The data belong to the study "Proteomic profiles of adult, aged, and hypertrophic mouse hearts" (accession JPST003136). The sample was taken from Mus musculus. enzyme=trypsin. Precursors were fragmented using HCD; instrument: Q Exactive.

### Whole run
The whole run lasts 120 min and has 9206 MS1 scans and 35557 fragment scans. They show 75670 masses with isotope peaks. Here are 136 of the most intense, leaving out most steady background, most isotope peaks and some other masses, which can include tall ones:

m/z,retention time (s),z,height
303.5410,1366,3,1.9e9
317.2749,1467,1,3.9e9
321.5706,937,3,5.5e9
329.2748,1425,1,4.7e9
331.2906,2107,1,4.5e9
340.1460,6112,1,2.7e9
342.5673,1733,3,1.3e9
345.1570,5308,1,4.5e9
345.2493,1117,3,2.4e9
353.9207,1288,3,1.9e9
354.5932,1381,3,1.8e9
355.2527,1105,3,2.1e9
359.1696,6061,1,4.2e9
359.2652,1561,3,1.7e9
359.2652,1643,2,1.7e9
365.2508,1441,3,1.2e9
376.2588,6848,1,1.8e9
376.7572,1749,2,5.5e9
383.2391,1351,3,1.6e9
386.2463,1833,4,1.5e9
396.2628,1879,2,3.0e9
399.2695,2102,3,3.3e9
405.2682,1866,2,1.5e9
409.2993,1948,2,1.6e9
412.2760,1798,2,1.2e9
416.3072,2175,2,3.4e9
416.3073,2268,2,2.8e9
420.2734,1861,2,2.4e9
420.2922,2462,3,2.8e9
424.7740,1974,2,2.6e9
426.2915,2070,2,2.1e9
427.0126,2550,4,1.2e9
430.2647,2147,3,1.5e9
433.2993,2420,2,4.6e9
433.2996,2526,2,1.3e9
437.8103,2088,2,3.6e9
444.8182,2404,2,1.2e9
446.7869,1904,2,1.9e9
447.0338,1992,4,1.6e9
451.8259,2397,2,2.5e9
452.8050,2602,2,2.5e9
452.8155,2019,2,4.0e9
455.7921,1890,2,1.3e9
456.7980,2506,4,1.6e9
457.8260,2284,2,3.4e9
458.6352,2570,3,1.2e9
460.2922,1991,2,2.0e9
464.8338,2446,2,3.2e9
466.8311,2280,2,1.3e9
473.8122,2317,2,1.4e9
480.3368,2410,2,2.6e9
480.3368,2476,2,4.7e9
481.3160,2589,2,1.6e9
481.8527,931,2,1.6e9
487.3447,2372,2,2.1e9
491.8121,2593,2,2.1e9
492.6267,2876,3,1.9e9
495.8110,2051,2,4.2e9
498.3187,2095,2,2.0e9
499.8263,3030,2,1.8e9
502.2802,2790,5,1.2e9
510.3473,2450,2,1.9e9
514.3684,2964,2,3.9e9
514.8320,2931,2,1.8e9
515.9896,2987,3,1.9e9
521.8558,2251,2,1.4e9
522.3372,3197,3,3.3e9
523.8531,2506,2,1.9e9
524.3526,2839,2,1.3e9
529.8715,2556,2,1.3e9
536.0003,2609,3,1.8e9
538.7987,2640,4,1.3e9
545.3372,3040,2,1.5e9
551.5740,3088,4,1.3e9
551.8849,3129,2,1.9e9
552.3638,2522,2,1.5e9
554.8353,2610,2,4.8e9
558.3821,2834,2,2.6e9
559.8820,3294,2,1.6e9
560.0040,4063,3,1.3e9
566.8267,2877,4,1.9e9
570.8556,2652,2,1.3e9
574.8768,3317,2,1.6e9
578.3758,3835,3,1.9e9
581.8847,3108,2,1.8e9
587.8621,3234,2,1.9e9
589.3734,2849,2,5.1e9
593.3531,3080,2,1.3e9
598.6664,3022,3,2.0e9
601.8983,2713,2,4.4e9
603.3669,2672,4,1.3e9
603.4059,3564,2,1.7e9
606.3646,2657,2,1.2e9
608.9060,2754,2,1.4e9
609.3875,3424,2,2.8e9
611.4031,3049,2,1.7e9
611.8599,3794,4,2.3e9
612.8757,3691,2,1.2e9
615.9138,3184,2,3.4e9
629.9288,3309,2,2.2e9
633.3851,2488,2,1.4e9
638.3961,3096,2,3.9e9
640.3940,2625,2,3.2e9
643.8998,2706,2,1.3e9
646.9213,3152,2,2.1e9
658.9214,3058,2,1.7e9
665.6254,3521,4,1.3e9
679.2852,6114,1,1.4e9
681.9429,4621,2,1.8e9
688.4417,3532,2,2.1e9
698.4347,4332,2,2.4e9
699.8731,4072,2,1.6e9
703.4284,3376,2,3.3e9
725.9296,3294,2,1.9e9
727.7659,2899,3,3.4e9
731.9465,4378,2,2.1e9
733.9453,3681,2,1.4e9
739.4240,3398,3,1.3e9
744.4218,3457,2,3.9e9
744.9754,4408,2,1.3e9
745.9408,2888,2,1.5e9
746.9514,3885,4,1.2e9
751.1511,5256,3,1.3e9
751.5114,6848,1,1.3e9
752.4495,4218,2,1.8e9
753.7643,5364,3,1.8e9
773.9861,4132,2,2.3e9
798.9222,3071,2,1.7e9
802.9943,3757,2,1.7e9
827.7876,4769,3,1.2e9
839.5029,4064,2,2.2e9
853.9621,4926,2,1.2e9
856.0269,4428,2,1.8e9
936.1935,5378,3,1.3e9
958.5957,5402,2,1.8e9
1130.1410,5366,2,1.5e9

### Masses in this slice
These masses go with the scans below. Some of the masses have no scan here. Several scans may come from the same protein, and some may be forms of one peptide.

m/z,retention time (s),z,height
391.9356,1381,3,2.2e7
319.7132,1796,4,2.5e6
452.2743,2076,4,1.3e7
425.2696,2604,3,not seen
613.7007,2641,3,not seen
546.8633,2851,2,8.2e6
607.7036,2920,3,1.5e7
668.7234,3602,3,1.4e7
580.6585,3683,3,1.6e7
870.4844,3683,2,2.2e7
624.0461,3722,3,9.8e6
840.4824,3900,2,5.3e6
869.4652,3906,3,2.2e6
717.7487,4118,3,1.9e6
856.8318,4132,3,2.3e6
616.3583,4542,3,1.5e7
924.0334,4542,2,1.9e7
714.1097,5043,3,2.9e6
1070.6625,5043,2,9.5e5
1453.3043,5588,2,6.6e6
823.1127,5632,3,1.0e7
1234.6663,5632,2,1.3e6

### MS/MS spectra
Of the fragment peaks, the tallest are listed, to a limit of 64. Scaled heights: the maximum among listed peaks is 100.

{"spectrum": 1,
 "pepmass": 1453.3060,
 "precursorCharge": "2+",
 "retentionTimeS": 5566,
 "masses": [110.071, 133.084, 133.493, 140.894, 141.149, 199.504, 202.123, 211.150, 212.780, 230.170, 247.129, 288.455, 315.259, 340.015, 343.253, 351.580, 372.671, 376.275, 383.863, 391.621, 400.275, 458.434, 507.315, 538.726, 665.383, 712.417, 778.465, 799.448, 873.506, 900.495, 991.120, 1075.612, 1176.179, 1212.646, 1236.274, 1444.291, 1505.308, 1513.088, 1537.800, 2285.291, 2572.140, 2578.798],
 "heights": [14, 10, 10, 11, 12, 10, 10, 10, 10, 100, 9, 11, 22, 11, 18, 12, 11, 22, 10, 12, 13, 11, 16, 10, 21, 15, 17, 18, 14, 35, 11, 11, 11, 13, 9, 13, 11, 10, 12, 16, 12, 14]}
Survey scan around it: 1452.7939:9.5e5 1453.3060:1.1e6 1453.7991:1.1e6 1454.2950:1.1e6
Leading candidate: [TMT6plex]-LGPSQSTPTGESVISITELISAMK[TMT6plex] selected as M+1, highly likely, 90%
From: Mitochondrial proton/calcium exchanger protein (Letm1, Q9Z2I0)
Peak annotations: 230.170: whole tag; 900.495: b7; 315.259: a1; 376.275: y1; 665.383: y4; 343.253: b1; 799.448: b6; 778.465: y5; 507.315: y2; 712.417: b5; 1444.291: p-NH3++; 400.275: b2

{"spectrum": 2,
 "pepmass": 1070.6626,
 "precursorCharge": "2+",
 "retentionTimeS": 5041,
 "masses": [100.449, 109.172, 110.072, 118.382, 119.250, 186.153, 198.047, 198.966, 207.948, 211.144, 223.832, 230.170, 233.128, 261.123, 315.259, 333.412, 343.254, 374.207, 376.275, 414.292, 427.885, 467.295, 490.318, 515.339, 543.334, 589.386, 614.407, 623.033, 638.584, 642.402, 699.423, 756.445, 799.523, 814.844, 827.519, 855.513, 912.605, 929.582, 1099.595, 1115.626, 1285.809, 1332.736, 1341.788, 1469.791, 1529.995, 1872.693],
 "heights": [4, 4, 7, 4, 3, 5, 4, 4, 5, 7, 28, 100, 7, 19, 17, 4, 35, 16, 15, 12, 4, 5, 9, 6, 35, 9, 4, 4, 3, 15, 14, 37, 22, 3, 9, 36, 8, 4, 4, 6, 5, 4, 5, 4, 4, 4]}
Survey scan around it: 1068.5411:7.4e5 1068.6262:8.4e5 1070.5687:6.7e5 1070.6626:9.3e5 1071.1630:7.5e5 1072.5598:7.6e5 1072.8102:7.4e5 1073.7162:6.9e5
Leading candidate: [TMT6plex]-IAEVGGVPYLLPLVNK[TMT6plex], almost certain, 99%
From: Ester hydrolase C11orf54 homolog (Q91V76)
Peak annotations: 230.170: whole tag; 756.445: b6; 855.513: b7; 343.254: b1; 543.334: b3; 799.523: y5; 261.123: int. PY; 315.259: a1; 374.207: int. PYL; 642.402: b4; 376.275: y1; 699.423: b5; 414.292: b2; 490.318: y2; 827.519: a7; 589.386: y3; 912.605: y6; 233.128: int. PY-CO; 211.144: int. LP; 1115.626: b9; 515.339: a3; 1285.809: y9; 1341.788: b11; 614.407: a4

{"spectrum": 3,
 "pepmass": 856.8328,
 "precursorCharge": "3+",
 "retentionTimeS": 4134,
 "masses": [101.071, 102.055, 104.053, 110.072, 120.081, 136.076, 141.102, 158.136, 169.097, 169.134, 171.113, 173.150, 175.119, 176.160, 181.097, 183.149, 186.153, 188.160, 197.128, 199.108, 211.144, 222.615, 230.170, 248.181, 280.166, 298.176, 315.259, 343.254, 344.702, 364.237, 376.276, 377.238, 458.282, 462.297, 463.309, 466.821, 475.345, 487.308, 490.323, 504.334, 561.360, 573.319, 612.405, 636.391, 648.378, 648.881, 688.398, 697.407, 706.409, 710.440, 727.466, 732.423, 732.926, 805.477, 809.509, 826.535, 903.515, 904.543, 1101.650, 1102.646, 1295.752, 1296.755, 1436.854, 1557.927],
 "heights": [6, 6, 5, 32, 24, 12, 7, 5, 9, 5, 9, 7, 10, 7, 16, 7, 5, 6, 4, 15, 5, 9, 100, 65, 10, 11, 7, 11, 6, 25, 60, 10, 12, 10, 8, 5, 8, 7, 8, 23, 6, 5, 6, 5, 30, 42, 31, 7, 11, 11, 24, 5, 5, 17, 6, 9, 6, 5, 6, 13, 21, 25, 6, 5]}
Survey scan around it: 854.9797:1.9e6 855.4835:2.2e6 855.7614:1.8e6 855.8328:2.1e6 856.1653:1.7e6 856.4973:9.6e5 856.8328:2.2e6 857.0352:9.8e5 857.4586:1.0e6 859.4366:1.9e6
Leading candidate: [TMT6plex]-VQ[Deamidated]LLGRVGQDPVMRQVEGK[TMT6plex], less likely, 35%; else none of these, more likely than not, 65%
From: Single-stranded DNA-binding protein, mitochondrial (Ssbp1, Q9CYR0), if the peptide is right
Peak annotations: 230.170: whole tag; 376.276: y1; 648.881: b10++; 688.398: b11-H2O++; 1296.755: b10; 458.282: b2; 697.407: b11++; 101.071: imm. Q; 102.055: imm. E; 104.053: imm. M

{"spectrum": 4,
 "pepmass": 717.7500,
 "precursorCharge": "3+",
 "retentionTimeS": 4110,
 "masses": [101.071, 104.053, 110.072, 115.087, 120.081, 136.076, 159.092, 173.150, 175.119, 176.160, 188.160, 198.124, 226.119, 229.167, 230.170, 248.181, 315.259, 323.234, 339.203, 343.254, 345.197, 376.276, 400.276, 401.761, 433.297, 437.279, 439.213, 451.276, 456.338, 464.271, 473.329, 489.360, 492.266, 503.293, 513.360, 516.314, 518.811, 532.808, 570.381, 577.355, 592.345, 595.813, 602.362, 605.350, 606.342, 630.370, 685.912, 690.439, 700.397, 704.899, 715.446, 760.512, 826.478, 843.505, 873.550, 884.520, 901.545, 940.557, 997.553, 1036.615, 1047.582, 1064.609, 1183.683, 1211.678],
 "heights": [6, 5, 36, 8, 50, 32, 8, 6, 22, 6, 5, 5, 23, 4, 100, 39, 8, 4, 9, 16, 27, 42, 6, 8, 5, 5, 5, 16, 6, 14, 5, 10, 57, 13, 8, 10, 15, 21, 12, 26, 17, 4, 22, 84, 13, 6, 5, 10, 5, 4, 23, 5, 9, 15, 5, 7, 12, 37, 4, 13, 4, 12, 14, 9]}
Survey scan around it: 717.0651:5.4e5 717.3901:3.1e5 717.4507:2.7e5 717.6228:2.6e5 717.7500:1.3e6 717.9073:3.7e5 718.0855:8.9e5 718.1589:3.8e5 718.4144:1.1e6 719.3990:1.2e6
Leading candidate: [TMT6plex]-FRPSIAYFPQIVSVAAR, almost certain, 99%
From: Isochorismatase domain-containing protein 2A (Isoc2a, P85094)
Peak annotations: 230.170: whole tag; 120.081: imm. F; 940.557: y9; 136.076: imm. Y; 715.446: y7; 175.119: y1; 602.362: y6; 532.808: b7++; 451.276: b6++; 843.505: y8; 1183.683: a8; 606.342: b8++; 1036.615: a7; 503.293: y5; 901.545: b6; 1064.609: b7; 516.314: b2-NH3; 339.203: int. PQI; 1211.678: b8; 826.478: y8-NH3; 884.520: b6-NH3; 101.071: imm. Q; 700.397: b4-NH3; 873.550: a6; 1047.582: b7-NH3

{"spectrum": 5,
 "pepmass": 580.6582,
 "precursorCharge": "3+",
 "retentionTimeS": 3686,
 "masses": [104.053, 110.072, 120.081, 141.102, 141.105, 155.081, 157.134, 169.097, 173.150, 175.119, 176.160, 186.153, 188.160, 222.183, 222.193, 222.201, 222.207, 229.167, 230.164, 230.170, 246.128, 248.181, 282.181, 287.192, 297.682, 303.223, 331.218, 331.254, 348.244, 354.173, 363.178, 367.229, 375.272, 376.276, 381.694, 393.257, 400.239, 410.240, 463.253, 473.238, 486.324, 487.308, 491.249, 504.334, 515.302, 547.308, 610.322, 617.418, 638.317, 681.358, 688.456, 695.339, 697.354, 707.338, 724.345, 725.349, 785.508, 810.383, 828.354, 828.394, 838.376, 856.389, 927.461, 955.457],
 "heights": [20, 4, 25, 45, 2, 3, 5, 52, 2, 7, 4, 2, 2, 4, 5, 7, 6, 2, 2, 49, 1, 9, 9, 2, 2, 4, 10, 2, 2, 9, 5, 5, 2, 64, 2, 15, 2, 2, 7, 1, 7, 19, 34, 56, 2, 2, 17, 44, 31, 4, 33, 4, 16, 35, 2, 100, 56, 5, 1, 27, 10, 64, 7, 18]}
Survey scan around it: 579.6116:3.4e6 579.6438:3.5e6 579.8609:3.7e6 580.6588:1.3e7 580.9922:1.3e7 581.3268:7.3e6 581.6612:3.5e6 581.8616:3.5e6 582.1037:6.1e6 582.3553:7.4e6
Leading candidate: [TMT6plex]-TC[Carbamidomethyl]FSMVPALQK[TMT6plex], almost certain, 99%
From: Isochorismatase domain-containing protein 2A (Isoc2a, P85094)
Peak annotations: 725.349: b4; 376.276: y1; 856.389: b5; 504.334: y2; 785.508: y5; 169.097: int. PA; 230.170: whole tag; 141.102: int. PA-CO; 617.418: y3; 707.338: b4-H2O; 491.249: b2; 688.456: y4; 638.317: b3; 828.394: a5; 120.081: imm. F; 104.053: imm. M; 487.308: y2-NH3; 955.457: b6; 610.322: a3; 697.354: a4; 393.257: y5++; 331.218: b1; 838.376: b5-H2O; 282.181: int. PAL; 486.324: y2-H2O; 463.253: a2; 927.461: a6; 303.223: a1; 410.240: int. PALQ; 473.238: b2-H2O

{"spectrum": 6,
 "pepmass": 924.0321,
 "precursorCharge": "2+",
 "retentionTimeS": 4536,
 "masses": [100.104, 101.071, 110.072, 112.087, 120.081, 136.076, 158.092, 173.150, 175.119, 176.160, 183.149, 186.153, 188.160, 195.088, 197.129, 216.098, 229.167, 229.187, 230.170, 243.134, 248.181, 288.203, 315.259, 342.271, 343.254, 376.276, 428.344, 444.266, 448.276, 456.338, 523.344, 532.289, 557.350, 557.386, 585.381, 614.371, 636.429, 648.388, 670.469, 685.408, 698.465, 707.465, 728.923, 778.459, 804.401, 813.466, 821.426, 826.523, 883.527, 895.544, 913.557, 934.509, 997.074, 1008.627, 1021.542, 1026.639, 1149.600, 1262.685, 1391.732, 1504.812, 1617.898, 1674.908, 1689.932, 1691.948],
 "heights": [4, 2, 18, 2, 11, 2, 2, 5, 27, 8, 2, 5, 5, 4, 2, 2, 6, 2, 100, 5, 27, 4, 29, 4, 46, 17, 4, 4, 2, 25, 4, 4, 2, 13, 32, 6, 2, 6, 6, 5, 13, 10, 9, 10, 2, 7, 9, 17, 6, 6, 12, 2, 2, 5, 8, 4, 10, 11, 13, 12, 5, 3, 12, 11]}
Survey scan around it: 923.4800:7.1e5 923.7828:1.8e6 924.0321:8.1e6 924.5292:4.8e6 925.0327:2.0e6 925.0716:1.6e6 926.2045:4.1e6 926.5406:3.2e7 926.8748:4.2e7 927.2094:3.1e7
Leading candidate: [TMT6plex]-LLELQSIGTNNFLR, almost certain, 99%
From: Mitochondrial proton/calcium exchanger protein (Letm1, Q9Z2I0)
Peak annotations: 230.170: whole tag; 343.254: b1; 585.381: b3; 315.259: a1; 175.119: y1; 456.338: b2; 826.523: b5; 557.386: a3; 698.465: b4; 1391.732: y12; 913.557: b6; 1504.812: y13; 120.081: imm. F; 1262.685: y11; 1149.600: y10; 821.426: y7; 1021.542: y9; 895.544: b6-H2O; 670.469: a4; 1008.627: b7-H2O; 243.134: int. LE; 1026.639: b7; 428.344: a2; 288.203: y2; 532.289: y4-NH3; 216.098: int. QS; 158.092: y1-NH3; 804.401: y7-NH3; 934.509: y8; 101.071: imm. Q; 112.087: imm. R-NH3

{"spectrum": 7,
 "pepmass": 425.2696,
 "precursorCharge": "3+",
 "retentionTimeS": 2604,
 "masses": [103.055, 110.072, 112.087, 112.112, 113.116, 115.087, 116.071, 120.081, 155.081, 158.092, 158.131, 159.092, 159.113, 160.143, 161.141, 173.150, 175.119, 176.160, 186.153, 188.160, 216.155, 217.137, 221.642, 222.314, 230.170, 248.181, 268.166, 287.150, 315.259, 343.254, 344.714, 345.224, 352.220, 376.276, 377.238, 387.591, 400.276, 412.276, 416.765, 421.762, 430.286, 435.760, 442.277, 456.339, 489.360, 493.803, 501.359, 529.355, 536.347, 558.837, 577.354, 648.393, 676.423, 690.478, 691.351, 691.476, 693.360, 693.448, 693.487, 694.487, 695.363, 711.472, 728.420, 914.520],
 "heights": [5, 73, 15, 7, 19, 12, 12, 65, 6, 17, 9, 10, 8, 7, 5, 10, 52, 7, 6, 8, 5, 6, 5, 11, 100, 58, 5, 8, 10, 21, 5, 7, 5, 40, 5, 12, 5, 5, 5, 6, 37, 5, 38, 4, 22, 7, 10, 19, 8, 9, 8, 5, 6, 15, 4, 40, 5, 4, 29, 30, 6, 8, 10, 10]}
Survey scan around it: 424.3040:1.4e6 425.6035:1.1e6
Leading candidate: [TMT6plex]-ISVFRPGLR, almost certain, 99%
From: Single-stranded DNA-binding protein, mitochondrial (Ssbp1, Q9CYR0)
Peak annotations: 230.170: whole tag; 120.081: imm. F; 175.119: y1; 442.277: y4; 430.286: b2; 343.254: b1; 529.355: b3; 158.092: y1-NH3; 112.087: imm. R-NH3; 315.259: a1; 914.520: y8-NH3; 728.420: y6-NH3; 501.359: a3; 345.224: y3; 493.803: b7++; 676.423: b4; 416.765: b5++; 221.642: y4++; 412.276: b2-H2O; 268.166: int. PGL

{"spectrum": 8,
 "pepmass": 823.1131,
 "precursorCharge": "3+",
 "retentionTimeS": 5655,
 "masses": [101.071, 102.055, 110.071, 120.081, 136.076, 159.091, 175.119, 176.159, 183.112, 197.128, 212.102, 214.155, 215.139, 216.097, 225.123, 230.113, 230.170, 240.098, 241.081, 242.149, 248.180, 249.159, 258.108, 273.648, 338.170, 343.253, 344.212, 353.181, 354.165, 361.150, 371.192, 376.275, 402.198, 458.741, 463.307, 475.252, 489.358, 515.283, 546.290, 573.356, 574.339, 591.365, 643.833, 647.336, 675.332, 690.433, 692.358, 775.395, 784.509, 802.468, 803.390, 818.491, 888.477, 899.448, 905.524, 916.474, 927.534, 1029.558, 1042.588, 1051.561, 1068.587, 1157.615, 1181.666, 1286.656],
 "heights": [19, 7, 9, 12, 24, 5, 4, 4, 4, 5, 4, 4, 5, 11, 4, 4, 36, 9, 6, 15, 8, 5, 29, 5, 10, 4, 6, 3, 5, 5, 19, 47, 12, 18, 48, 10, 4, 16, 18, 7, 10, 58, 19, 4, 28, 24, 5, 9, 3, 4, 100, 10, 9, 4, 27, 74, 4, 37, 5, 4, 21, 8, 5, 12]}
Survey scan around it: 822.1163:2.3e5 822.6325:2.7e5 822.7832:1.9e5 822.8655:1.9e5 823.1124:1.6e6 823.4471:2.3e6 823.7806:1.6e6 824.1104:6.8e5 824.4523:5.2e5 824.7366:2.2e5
Leading candidate: [TMT6plex]-NMAEQIIQEIYSQVQSK[TMT6plex], almost certain, 99%
From: Transketolase (Tkt, P40142)
Peak annotations: 803.390: b5; 916.474: b6; 591.365: y3; 463.307: y2; 376.275: y1; 1029.558: b7; 230.170: whole tag; 258.108: int. EQ; 675.332: b4; 905.524: y6; 690.433: y4; 136.076: imm. Y; 1068.587: y7; 371.192: int. EQI; 101.071: imm. Q; 546.290: b3; 242.149: int. QI; 1286.656: b9; 216.097: int. SQ; 574.339: y3-NH3; 818.491: y5; 475.252: b2; 775.395: a5; 240.098: int. EQ-H2O; 888.477: a6; 1157.615: b8; 573.356: y3-H2O; 102.055: imm. E; 344.212: b1; 1181.666: y8; 230.113: int. EQ-CO; 1051.561: y7-NH3; 899.448: b6-NH3; 647.336: a4; 214.155: int. QI-CO; 353.181: int. EQI-H2O

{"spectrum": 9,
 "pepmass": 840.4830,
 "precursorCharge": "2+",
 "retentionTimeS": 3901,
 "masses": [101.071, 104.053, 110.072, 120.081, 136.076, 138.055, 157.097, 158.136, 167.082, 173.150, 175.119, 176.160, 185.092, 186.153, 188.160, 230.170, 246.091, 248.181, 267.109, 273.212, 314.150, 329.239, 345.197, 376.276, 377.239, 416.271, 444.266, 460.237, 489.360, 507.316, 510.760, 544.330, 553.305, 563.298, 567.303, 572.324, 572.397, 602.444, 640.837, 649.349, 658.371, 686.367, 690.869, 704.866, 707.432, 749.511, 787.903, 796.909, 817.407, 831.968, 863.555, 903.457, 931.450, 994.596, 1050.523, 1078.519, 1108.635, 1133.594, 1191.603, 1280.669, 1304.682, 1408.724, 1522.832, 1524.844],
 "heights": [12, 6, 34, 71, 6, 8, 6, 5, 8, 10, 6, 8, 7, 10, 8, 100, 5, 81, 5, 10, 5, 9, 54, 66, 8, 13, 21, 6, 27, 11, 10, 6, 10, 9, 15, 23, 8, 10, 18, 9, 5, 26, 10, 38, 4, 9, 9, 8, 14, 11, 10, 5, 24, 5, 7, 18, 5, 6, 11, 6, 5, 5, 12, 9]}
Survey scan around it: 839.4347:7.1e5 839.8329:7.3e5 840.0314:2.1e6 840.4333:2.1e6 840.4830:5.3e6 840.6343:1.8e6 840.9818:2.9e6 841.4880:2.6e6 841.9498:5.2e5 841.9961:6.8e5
Leading candidate: [TMT6plex]-DVQNMNFLLK[TMT6plex], almost certain, 99%
From: Kinectin (Ktn1, Q61595)
Peak annotations: 230.170: whole tag; 120.081: imm. F; 376.276: y1; 345.197: b1; 489.360: y2; 686.367: b4; 931.450: b6; 572.324: b3; 444.266: b2; 1078.519: b7; 817.407: b5; 416.271: a2; 101.071: imm. Q; 1191.603: b8; 831.968: p-NH3++; 863.555: y5; 602.444: y3; 749.511: y4; 1050.523: a7; 544.330: a3; 104.053: imm. M; 994.596: y6; 903.457: a6; 658.371: a4; 1304.682: b9; 246.091: int. NM; 1108.635: y7

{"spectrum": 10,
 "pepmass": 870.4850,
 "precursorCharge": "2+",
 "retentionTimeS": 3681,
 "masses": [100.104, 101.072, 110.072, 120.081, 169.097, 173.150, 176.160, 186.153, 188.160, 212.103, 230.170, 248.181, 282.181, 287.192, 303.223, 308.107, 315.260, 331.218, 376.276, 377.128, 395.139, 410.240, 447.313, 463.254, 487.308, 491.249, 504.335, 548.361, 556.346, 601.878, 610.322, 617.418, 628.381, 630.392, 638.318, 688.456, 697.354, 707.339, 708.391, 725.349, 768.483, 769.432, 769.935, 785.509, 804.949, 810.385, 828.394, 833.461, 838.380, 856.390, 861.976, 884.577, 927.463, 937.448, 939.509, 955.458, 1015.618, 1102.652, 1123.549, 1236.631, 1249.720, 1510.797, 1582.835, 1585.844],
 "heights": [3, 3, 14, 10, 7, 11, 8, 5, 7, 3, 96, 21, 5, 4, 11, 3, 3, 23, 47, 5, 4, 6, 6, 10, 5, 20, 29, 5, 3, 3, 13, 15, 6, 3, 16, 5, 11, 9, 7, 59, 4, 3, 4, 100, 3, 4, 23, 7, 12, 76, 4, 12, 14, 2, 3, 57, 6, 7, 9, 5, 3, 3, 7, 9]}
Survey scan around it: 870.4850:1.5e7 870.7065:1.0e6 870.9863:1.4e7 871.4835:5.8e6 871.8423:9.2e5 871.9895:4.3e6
Same neutral mass as scan 5, in a different charge state and at about the same time. Shared peaks include scan 5's b4, b5, b6, y1, y2, y3, y4 and y5.
Leading candidate: [TMT6plex]-TC[Carbamidomethyl]FSMVPALQK[TMT6plex], almost certain, 99%
From: Isochorismatase domain-containing protein 2A (Isoc2a, P85094)
Peak annotations: 785.509: y5; 230.170: whole tag; 856.390: b5; 725.349: b4; 955.458: b6; 376.276: y1; 504.335: y2; 828.394: a5; 331.218: b1; 491.249: b2; 638.318: b3; 617.418: y3; 927.463: a6; 610.322: a3; 884.577: y6; 838.380: b5-H2O; 303.223: a1; 697.354: a4; 120.081: imm. F; 463.254: a2; 1123.549: b8; 707.339: b4-H2O; 1102.652: y8; 169.097: int. PA; 1015.618: y7; 410.240: int. PALQ; 282.181: int. PAL; 688.456: y4; 487.308: y2-NH3; 377.128: int. C[Carbamidomethyl]FS-H2O; 1236.631: b9; 861.976: p-NH3++; 395.139: int. C[Carbamidomethyl]FS; 768.483: y5-NH3; 1249.720: y9; 308.107: int. C[Carbamidomethyl]F; 101.072: imm. Q; 937.448: b6-H2O

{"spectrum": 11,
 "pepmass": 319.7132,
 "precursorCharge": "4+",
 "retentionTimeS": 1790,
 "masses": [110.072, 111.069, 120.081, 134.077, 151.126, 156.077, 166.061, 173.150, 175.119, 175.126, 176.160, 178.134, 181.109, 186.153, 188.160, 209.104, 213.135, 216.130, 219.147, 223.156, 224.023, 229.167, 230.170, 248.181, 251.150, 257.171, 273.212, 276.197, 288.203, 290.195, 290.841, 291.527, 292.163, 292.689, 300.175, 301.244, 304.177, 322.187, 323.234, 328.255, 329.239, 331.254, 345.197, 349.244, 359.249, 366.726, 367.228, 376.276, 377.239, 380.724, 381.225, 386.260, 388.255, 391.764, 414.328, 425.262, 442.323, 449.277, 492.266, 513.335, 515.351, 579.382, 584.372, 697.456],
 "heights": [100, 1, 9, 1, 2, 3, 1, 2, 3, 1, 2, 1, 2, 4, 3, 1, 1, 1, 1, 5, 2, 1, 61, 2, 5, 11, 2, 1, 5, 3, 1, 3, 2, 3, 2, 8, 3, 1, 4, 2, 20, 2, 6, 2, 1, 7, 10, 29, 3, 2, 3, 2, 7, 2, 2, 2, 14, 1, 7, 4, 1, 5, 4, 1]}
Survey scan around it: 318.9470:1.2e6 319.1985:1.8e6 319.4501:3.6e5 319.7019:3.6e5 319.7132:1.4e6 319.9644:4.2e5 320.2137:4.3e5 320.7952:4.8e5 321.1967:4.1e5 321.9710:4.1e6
Leading candidate: [TMT6plex]-VLHLAHK[TMT6plex], almost certain, 99%
From: Geranylgeranyl transferase type-2 subunit alpha (Rabggta, Q9JHK4)
Peak annotations: 110.072: imm. H; 230.170: whole tag; 376.276: y1; 329.239: b1; 442.323: b2; 257.171: y2++; 301.244: a1; 223.156: int. LH-CO; 251.150: int. LH; 579.382: b3; 513.335: y2; 584.372: y3; 290.195: b3++; 292.689: y3++; 175.119: y4++++; 181.109: int. AH-CO; 414.328: a2; 209.104: int. AH; 359.249: y1-NH3; 322.187: int. HLA; 697.456: y4

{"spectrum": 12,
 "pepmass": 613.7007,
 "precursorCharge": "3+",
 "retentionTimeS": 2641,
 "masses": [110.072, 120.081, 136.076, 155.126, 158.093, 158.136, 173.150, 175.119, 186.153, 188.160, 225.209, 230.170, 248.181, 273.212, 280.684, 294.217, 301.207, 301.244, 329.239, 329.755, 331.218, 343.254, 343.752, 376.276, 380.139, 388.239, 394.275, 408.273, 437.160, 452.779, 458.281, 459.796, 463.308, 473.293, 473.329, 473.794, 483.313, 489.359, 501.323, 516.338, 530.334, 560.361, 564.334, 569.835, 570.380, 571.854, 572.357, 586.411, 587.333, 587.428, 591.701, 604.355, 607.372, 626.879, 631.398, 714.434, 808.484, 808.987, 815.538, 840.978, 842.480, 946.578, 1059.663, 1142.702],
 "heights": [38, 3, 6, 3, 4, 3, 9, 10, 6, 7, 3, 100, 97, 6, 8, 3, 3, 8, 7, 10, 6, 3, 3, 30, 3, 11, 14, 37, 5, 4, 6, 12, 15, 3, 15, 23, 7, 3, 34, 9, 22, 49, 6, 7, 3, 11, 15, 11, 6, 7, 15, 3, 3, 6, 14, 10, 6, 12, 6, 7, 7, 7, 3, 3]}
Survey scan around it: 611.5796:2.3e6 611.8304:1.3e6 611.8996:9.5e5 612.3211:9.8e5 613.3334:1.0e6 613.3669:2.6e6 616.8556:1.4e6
Leading candidate: [TMT6plex]-K[TMT6plex]VEMLM[Oxidation]APSK[TMT6plex] selected as M+2, almost certain, 99%
From: Kinectin (Ktn1, Q61595)
Peak annotations: 230.170: whole tag; 560.361: y3; 408.273: b3++; 376.276: y1; 473.794: b4++; 530.334: b5++; 591.701: p-CH4SO+++; 463.308: y2; 631.398: y4; 714.434: y5-CH4SO; 280.684: y3++; 946.578: b4; 587.428: b1; 815.538: b3; 294.217: b1++; 343.752: b2++; 1142.702: b6-CH4SO; 1059.663: b5

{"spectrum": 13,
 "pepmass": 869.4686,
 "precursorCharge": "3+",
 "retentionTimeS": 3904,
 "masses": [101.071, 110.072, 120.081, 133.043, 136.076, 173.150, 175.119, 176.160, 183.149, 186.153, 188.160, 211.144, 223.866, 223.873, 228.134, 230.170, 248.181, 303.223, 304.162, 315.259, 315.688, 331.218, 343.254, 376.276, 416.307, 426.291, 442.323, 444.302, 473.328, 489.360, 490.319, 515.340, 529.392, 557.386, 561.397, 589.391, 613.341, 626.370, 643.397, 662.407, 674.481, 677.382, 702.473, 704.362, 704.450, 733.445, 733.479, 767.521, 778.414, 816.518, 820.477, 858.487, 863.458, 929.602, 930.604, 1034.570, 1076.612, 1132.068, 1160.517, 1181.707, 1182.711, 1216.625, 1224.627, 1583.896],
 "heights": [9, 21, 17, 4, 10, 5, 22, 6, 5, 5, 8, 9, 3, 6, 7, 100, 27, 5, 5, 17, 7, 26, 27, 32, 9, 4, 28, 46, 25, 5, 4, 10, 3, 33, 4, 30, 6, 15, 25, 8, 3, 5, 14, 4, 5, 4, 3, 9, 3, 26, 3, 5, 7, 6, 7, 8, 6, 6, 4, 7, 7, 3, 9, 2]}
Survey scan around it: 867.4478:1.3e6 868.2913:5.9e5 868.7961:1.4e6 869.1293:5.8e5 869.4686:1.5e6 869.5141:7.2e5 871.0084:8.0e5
Leading candidate: [TMT6plex]-LVFLNLQGNSLC[Carbamidomethyl]QEEGIRER selected as M+2, highly likely, 85%; else none of these, less likely, 15%
From: Geranylgeranyl transferase type-2 subunit alpha (Rabggta, Q9JHK4)
Peak annotations: 230.170: whole tag; 589.391: b3; 442.323: b2; 343.254: b1; 816.518: b5; 175.119: y1; 315.259: a1; 120.081: imm. F; 702.473: b4; 101.071: imm. Q; 315.688: y5++; 930.604: b6 13C; 613.341: y5-NH3; 929.602: b6; 304.162: y2; 133.043: imm. C(cam); 561.397: a3; 674.481: a4

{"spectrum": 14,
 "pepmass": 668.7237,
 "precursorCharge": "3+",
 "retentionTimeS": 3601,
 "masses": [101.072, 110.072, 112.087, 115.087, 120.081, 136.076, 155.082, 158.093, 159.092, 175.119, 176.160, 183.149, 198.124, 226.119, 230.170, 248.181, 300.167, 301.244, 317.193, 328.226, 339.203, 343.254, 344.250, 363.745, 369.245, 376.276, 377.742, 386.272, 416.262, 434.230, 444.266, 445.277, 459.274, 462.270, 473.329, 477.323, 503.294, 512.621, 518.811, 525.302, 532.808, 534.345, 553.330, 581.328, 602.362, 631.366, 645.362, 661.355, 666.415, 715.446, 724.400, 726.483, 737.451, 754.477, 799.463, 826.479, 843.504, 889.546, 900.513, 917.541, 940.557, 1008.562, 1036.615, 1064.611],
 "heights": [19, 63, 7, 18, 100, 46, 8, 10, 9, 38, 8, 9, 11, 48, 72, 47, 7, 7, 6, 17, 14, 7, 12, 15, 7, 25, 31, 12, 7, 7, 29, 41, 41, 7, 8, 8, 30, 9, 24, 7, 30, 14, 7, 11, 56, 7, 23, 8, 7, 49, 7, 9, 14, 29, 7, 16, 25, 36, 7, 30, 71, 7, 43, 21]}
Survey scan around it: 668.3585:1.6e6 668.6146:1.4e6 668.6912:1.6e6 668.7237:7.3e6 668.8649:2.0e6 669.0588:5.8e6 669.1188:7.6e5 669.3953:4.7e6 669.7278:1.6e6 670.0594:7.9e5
Relative to scan 4, the neutral mass is about 147.08 Da lighter. The peaks in common include scan 4's y1, y5, y6, y7, y8 and y9. Shifted by that mass, divided by the ion's charge: that scan's b6 to 754.477 (b5 here), b6++ to 377.742 (b5++ here), b7 to 917.541 (b6 here), b7++ to 459.274 (b6++ here), b8 to 1064.611 (b7 here).
Leading candidate: [TMT6plex]-RPSIAYFPQIVSVAAR, almost certain, 99%
From: Isochorismatase domain-containing protein 2A (Isoc2a, P85094)
Peak annotations: 120.081: imm. F; 230.170: whole tag; 940.557: y9; 602.362: y6; 715.446: y7; 226.119: int. PQ; 136.076: imm. Y; 1036.615: a7; 459.274: b6++; 175.119: y1; 889.546: a6; 377.742: b5++; 532.808: b7++; 503.294: y5; 917.541: b6; 754.477: b5; 843.504: y8; 645.362: b9++; 1064.611: b7; 101.072: imm. Q; 826.479: y8-NH3; 737.451: b5-NH3; 339.203: int. PQI; 386.272: b1; 198.124: int. PQ-CO; 158.093: y1-NH3; 726.483: a5; 666.415: b4-NH3; 300.167: y3-NH3; 416.262: y4; 900.513: b6-NH3; 462.270: y9-NH3++; 112.087: imm. R-NH3; 525.302: int. PQIVS; 553.330: b3-NH3; 317.193: y3

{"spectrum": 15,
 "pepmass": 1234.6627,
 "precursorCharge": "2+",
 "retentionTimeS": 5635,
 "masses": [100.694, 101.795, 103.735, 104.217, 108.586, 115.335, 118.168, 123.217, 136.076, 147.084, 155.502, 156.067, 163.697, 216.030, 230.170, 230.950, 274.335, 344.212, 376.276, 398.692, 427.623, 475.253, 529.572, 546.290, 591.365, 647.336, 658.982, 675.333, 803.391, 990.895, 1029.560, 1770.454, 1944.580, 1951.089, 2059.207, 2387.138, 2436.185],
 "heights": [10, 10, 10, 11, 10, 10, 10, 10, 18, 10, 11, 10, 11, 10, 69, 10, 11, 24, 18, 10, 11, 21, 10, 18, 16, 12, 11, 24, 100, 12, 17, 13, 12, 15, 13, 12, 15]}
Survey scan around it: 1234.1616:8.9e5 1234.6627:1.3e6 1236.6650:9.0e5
Leading candidate: [TMT6plex]-NMAEQIIQEIYSQVQSK[TMT6plex] selected as M+1, about even, 50%; else [TMT6plex]-NMAEQIIQEIYSQ[Deamidated]VQSK[TMT6plex], less likely, 25%; else [TMT6plex]-NMAEQIIQ[Deamidated]EIYSQVQSK[TMT6plex], less likely, 25%
From: Transketolase (Tkt, P40142)
Peak annotations, assuming the first: 803.391: b5; 230.170: whole tag; 344.212: b1; 675.333: b4; 475.253: b2; 136.076: imm. Y; 376.276: y1; 546.290: b3; 1029.560: b7; 591.365: y3; 647.336: a4

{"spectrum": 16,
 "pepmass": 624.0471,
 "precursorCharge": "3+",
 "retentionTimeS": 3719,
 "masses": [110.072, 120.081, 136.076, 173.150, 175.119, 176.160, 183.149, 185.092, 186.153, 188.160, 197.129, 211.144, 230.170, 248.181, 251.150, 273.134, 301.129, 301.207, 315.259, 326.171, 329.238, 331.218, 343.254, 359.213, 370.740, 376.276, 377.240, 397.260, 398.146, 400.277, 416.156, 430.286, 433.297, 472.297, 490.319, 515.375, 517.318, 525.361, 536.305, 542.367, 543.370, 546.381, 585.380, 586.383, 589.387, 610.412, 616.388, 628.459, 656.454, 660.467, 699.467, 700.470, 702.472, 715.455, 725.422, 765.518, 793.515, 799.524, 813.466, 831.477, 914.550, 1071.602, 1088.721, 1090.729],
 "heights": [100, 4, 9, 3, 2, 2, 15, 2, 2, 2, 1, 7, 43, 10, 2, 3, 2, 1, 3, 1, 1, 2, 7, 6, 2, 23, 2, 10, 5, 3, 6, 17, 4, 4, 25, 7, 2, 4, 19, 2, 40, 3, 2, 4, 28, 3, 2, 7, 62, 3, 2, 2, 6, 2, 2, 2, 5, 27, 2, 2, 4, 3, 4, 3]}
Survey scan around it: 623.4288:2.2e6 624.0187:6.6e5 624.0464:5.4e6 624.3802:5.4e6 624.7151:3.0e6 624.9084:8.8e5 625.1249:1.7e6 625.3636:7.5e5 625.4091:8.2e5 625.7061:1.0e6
Leading candidate: [TMT6plex]-LSLLHYDPIVNK[TMT6plex], almost certain, 99%
From: Large ribosomal subunit protein bL33m (Mrpl33, Q9CQP0)
Peak annotations: 110.072: imm. H; 656.454: b4; 230.170: whole tag; 543.370: b3; 589.387: y3; 799.524: y5; 490.319: y2; 376.276: y1; 536.305: b7++; 430.286: b2; 183.149: int. PI-CO; 397.260: b5++; 136.076: imm. Y; 515.375: a3; 628.459: a4; 211.144: int. PI; 343.254: b1; 702.472: y4; 416.156: int. HYD; 793.515: b5; 525.361: b3-H2O; 914.550: y6; 273.134: int. HY-CO; 315.259: a1; 1071.602: b7; 301.129: int. HY; 765.518: a5; 251.150: int. LH; 326.171: int. DPI

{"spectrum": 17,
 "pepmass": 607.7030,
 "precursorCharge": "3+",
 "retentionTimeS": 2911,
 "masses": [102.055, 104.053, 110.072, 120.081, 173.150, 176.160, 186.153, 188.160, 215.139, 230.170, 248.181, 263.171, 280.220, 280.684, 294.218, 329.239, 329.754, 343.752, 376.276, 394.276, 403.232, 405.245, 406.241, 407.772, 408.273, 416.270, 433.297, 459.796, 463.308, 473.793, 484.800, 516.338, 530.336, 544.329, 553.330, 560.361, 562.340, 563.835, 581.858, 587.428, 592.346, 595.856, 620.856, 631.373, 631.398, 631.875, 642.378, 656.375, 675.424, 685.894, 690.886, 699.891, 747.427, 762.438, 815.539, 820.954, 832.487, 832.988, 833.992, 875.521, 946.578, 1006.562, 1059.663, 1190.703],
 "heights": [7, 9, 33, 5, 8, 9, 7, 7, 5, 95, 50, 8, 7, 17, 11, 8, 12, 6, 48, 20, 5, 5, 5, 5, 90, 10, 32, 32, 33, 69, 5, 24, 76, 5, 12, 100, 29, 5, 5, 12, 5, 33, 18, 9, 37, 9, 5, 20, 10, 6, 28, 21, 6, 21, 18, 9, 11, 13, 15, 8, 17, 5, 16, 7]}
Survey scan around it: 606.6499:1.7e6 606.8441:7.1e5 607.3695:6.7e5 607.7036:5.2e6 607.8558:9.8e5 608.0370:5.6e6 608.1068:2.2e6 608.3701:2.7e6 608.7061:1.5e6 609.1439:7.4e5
Leading candidate: [TMT6plex]-K[TMT6plex]VEMLMAPSK[TMT6plex], almost certain, 99%
From: Kinectin (Ktn1, Q61595)
Peak annotations: 560.361: y3; 230.170: whole tag; 408.273: b3++; 530.336: b5++; 473.793: b4++; 376.276: y1; 631.398: y4; 463.308: y2; 595.856: b6++; 762.438: y5; 815.539: b3; 946.578: b4; 280.684: y3++; 1059.663: b5; 587.428: b1; 294.218: b1++; 631.875: b7++ 13C; 104.053: imm. M; 631.373: b7++; 875.521: y6; 1190.703: b6; 102.055: imm. E; 343.752: b2++; 1006.562: y7

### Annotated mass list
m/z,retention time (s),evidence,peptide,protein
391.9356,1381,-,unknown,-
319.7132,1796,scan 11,[TMT6plex]-VLHLAHK[TMT6plex],Rabggta
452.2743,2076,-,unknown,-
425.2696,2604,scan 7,[TMT6plex]-ISVFRPGLR,Ssbp1
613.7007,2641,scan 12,[TMT6plex]-K[TMT6plex]VEMLM[Oxidation]APSK[TMT6plex] selected as M+2,Ktn1
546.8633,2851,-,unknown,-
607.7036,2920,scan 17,[TMT6plex]-K[TMT6plex]VEMLMAPSK[TMT6plex],Ktn1
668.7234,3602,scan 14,[TMT6plex]-RPSIAYFPQIVSVAAR,Isoc2a
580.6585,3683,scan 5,[TMT6plex]-TC[Carbamidomethyl]FSMVPALQK[TMT6plex],Isoc2a
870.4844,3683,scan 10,[TMT6plex]-TC[Carbamidomethyl]FSMVPALQK[TMT6plex],Isoc2a
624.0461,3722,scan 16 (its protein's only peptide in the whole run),[TMT6plex]-LSLLHYDPIVNK[TMT6plex],Mrpl33 (rests on one peptide)
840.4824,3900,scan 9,[TMT6plex]-DVQNMNFLLK[TMT6plex],Ktn1
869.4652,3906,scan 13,[TMT6plex]-LVFLNLQGNSLC[Carbamidomethyl]QEEGIRER selected as M+2,Rabggta
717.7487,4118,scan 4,[TMT6plex]-FRPSIAYFPQIVSVAAR,Isoc2a
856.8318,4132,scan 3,[TMT6plex]-VQ[Deamidated]LLGRVGQDPVMRQVEGK[TMT6plex] (only a guess),"Ssbp1, if the peptide is right"
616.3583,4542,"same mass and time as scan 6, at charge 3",[TMT6plex]-LLELQSIGTNNFLR,Letm1
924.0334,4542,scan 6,[TMT6plex]-LLELQSIGTNNFLR,Letm1
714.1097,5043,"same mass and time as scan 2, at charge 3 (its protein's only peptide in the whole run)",[TMT6plex]-IAEVGGVPYLLPLVNK[TMT6plex],Ester hydrolase C11orf54 homolog (Q91V76) (rests on one peptide)
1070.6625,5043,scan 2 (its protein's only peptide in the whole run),[TMT6plex]-IAEVGGVPYLLPLVNK[TMT6plex],Ester hydrolase C11orf54 homolog (Q91V76) (rests on one peptide)
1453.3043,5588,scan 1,[TMT6plex]-LGPSQSTPTGESVISITELISAMK[TMT6plex] selected as M+1,Letm1
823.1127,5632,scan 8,[TMT6plex]-NMAEQIIQEIYSQVQSK[TMT6plex],Tkt
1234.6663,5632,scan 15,[TMT6plex]-NMAEQIIQEIYSQVQSK[TMT6plex] selected as M+1 (uncertain),Tkt

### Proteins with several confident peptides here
- Scans 1 and 6: 2 peptides of Mitochondrial proton/calcium exchanger protein (Letm1, Q9Z2I0). These scans cover residues 331-344 and 634-657 of its 738 residues.
- Scans 4, 5, 10 and 14: 3 peptides of Isochorismatase domain-containing protein 2A (Isoc2a, P85094). These scans cover residues 27-43 and 83-93 of its 206 residues.
- Scans 9, 12 and 17: 2 peptides of Kinectin (Ktn1, Q61595). These scans cover residues 182-191 and 642-651 of its 1327 residues.
- Scans 11 and 13: 2 peptides of Geranylgeranyl transferase type-2 subunit alpha (Rabggta, Q9JHK4). These scans cover residues 445-451 and 535-554 of its 567 residues.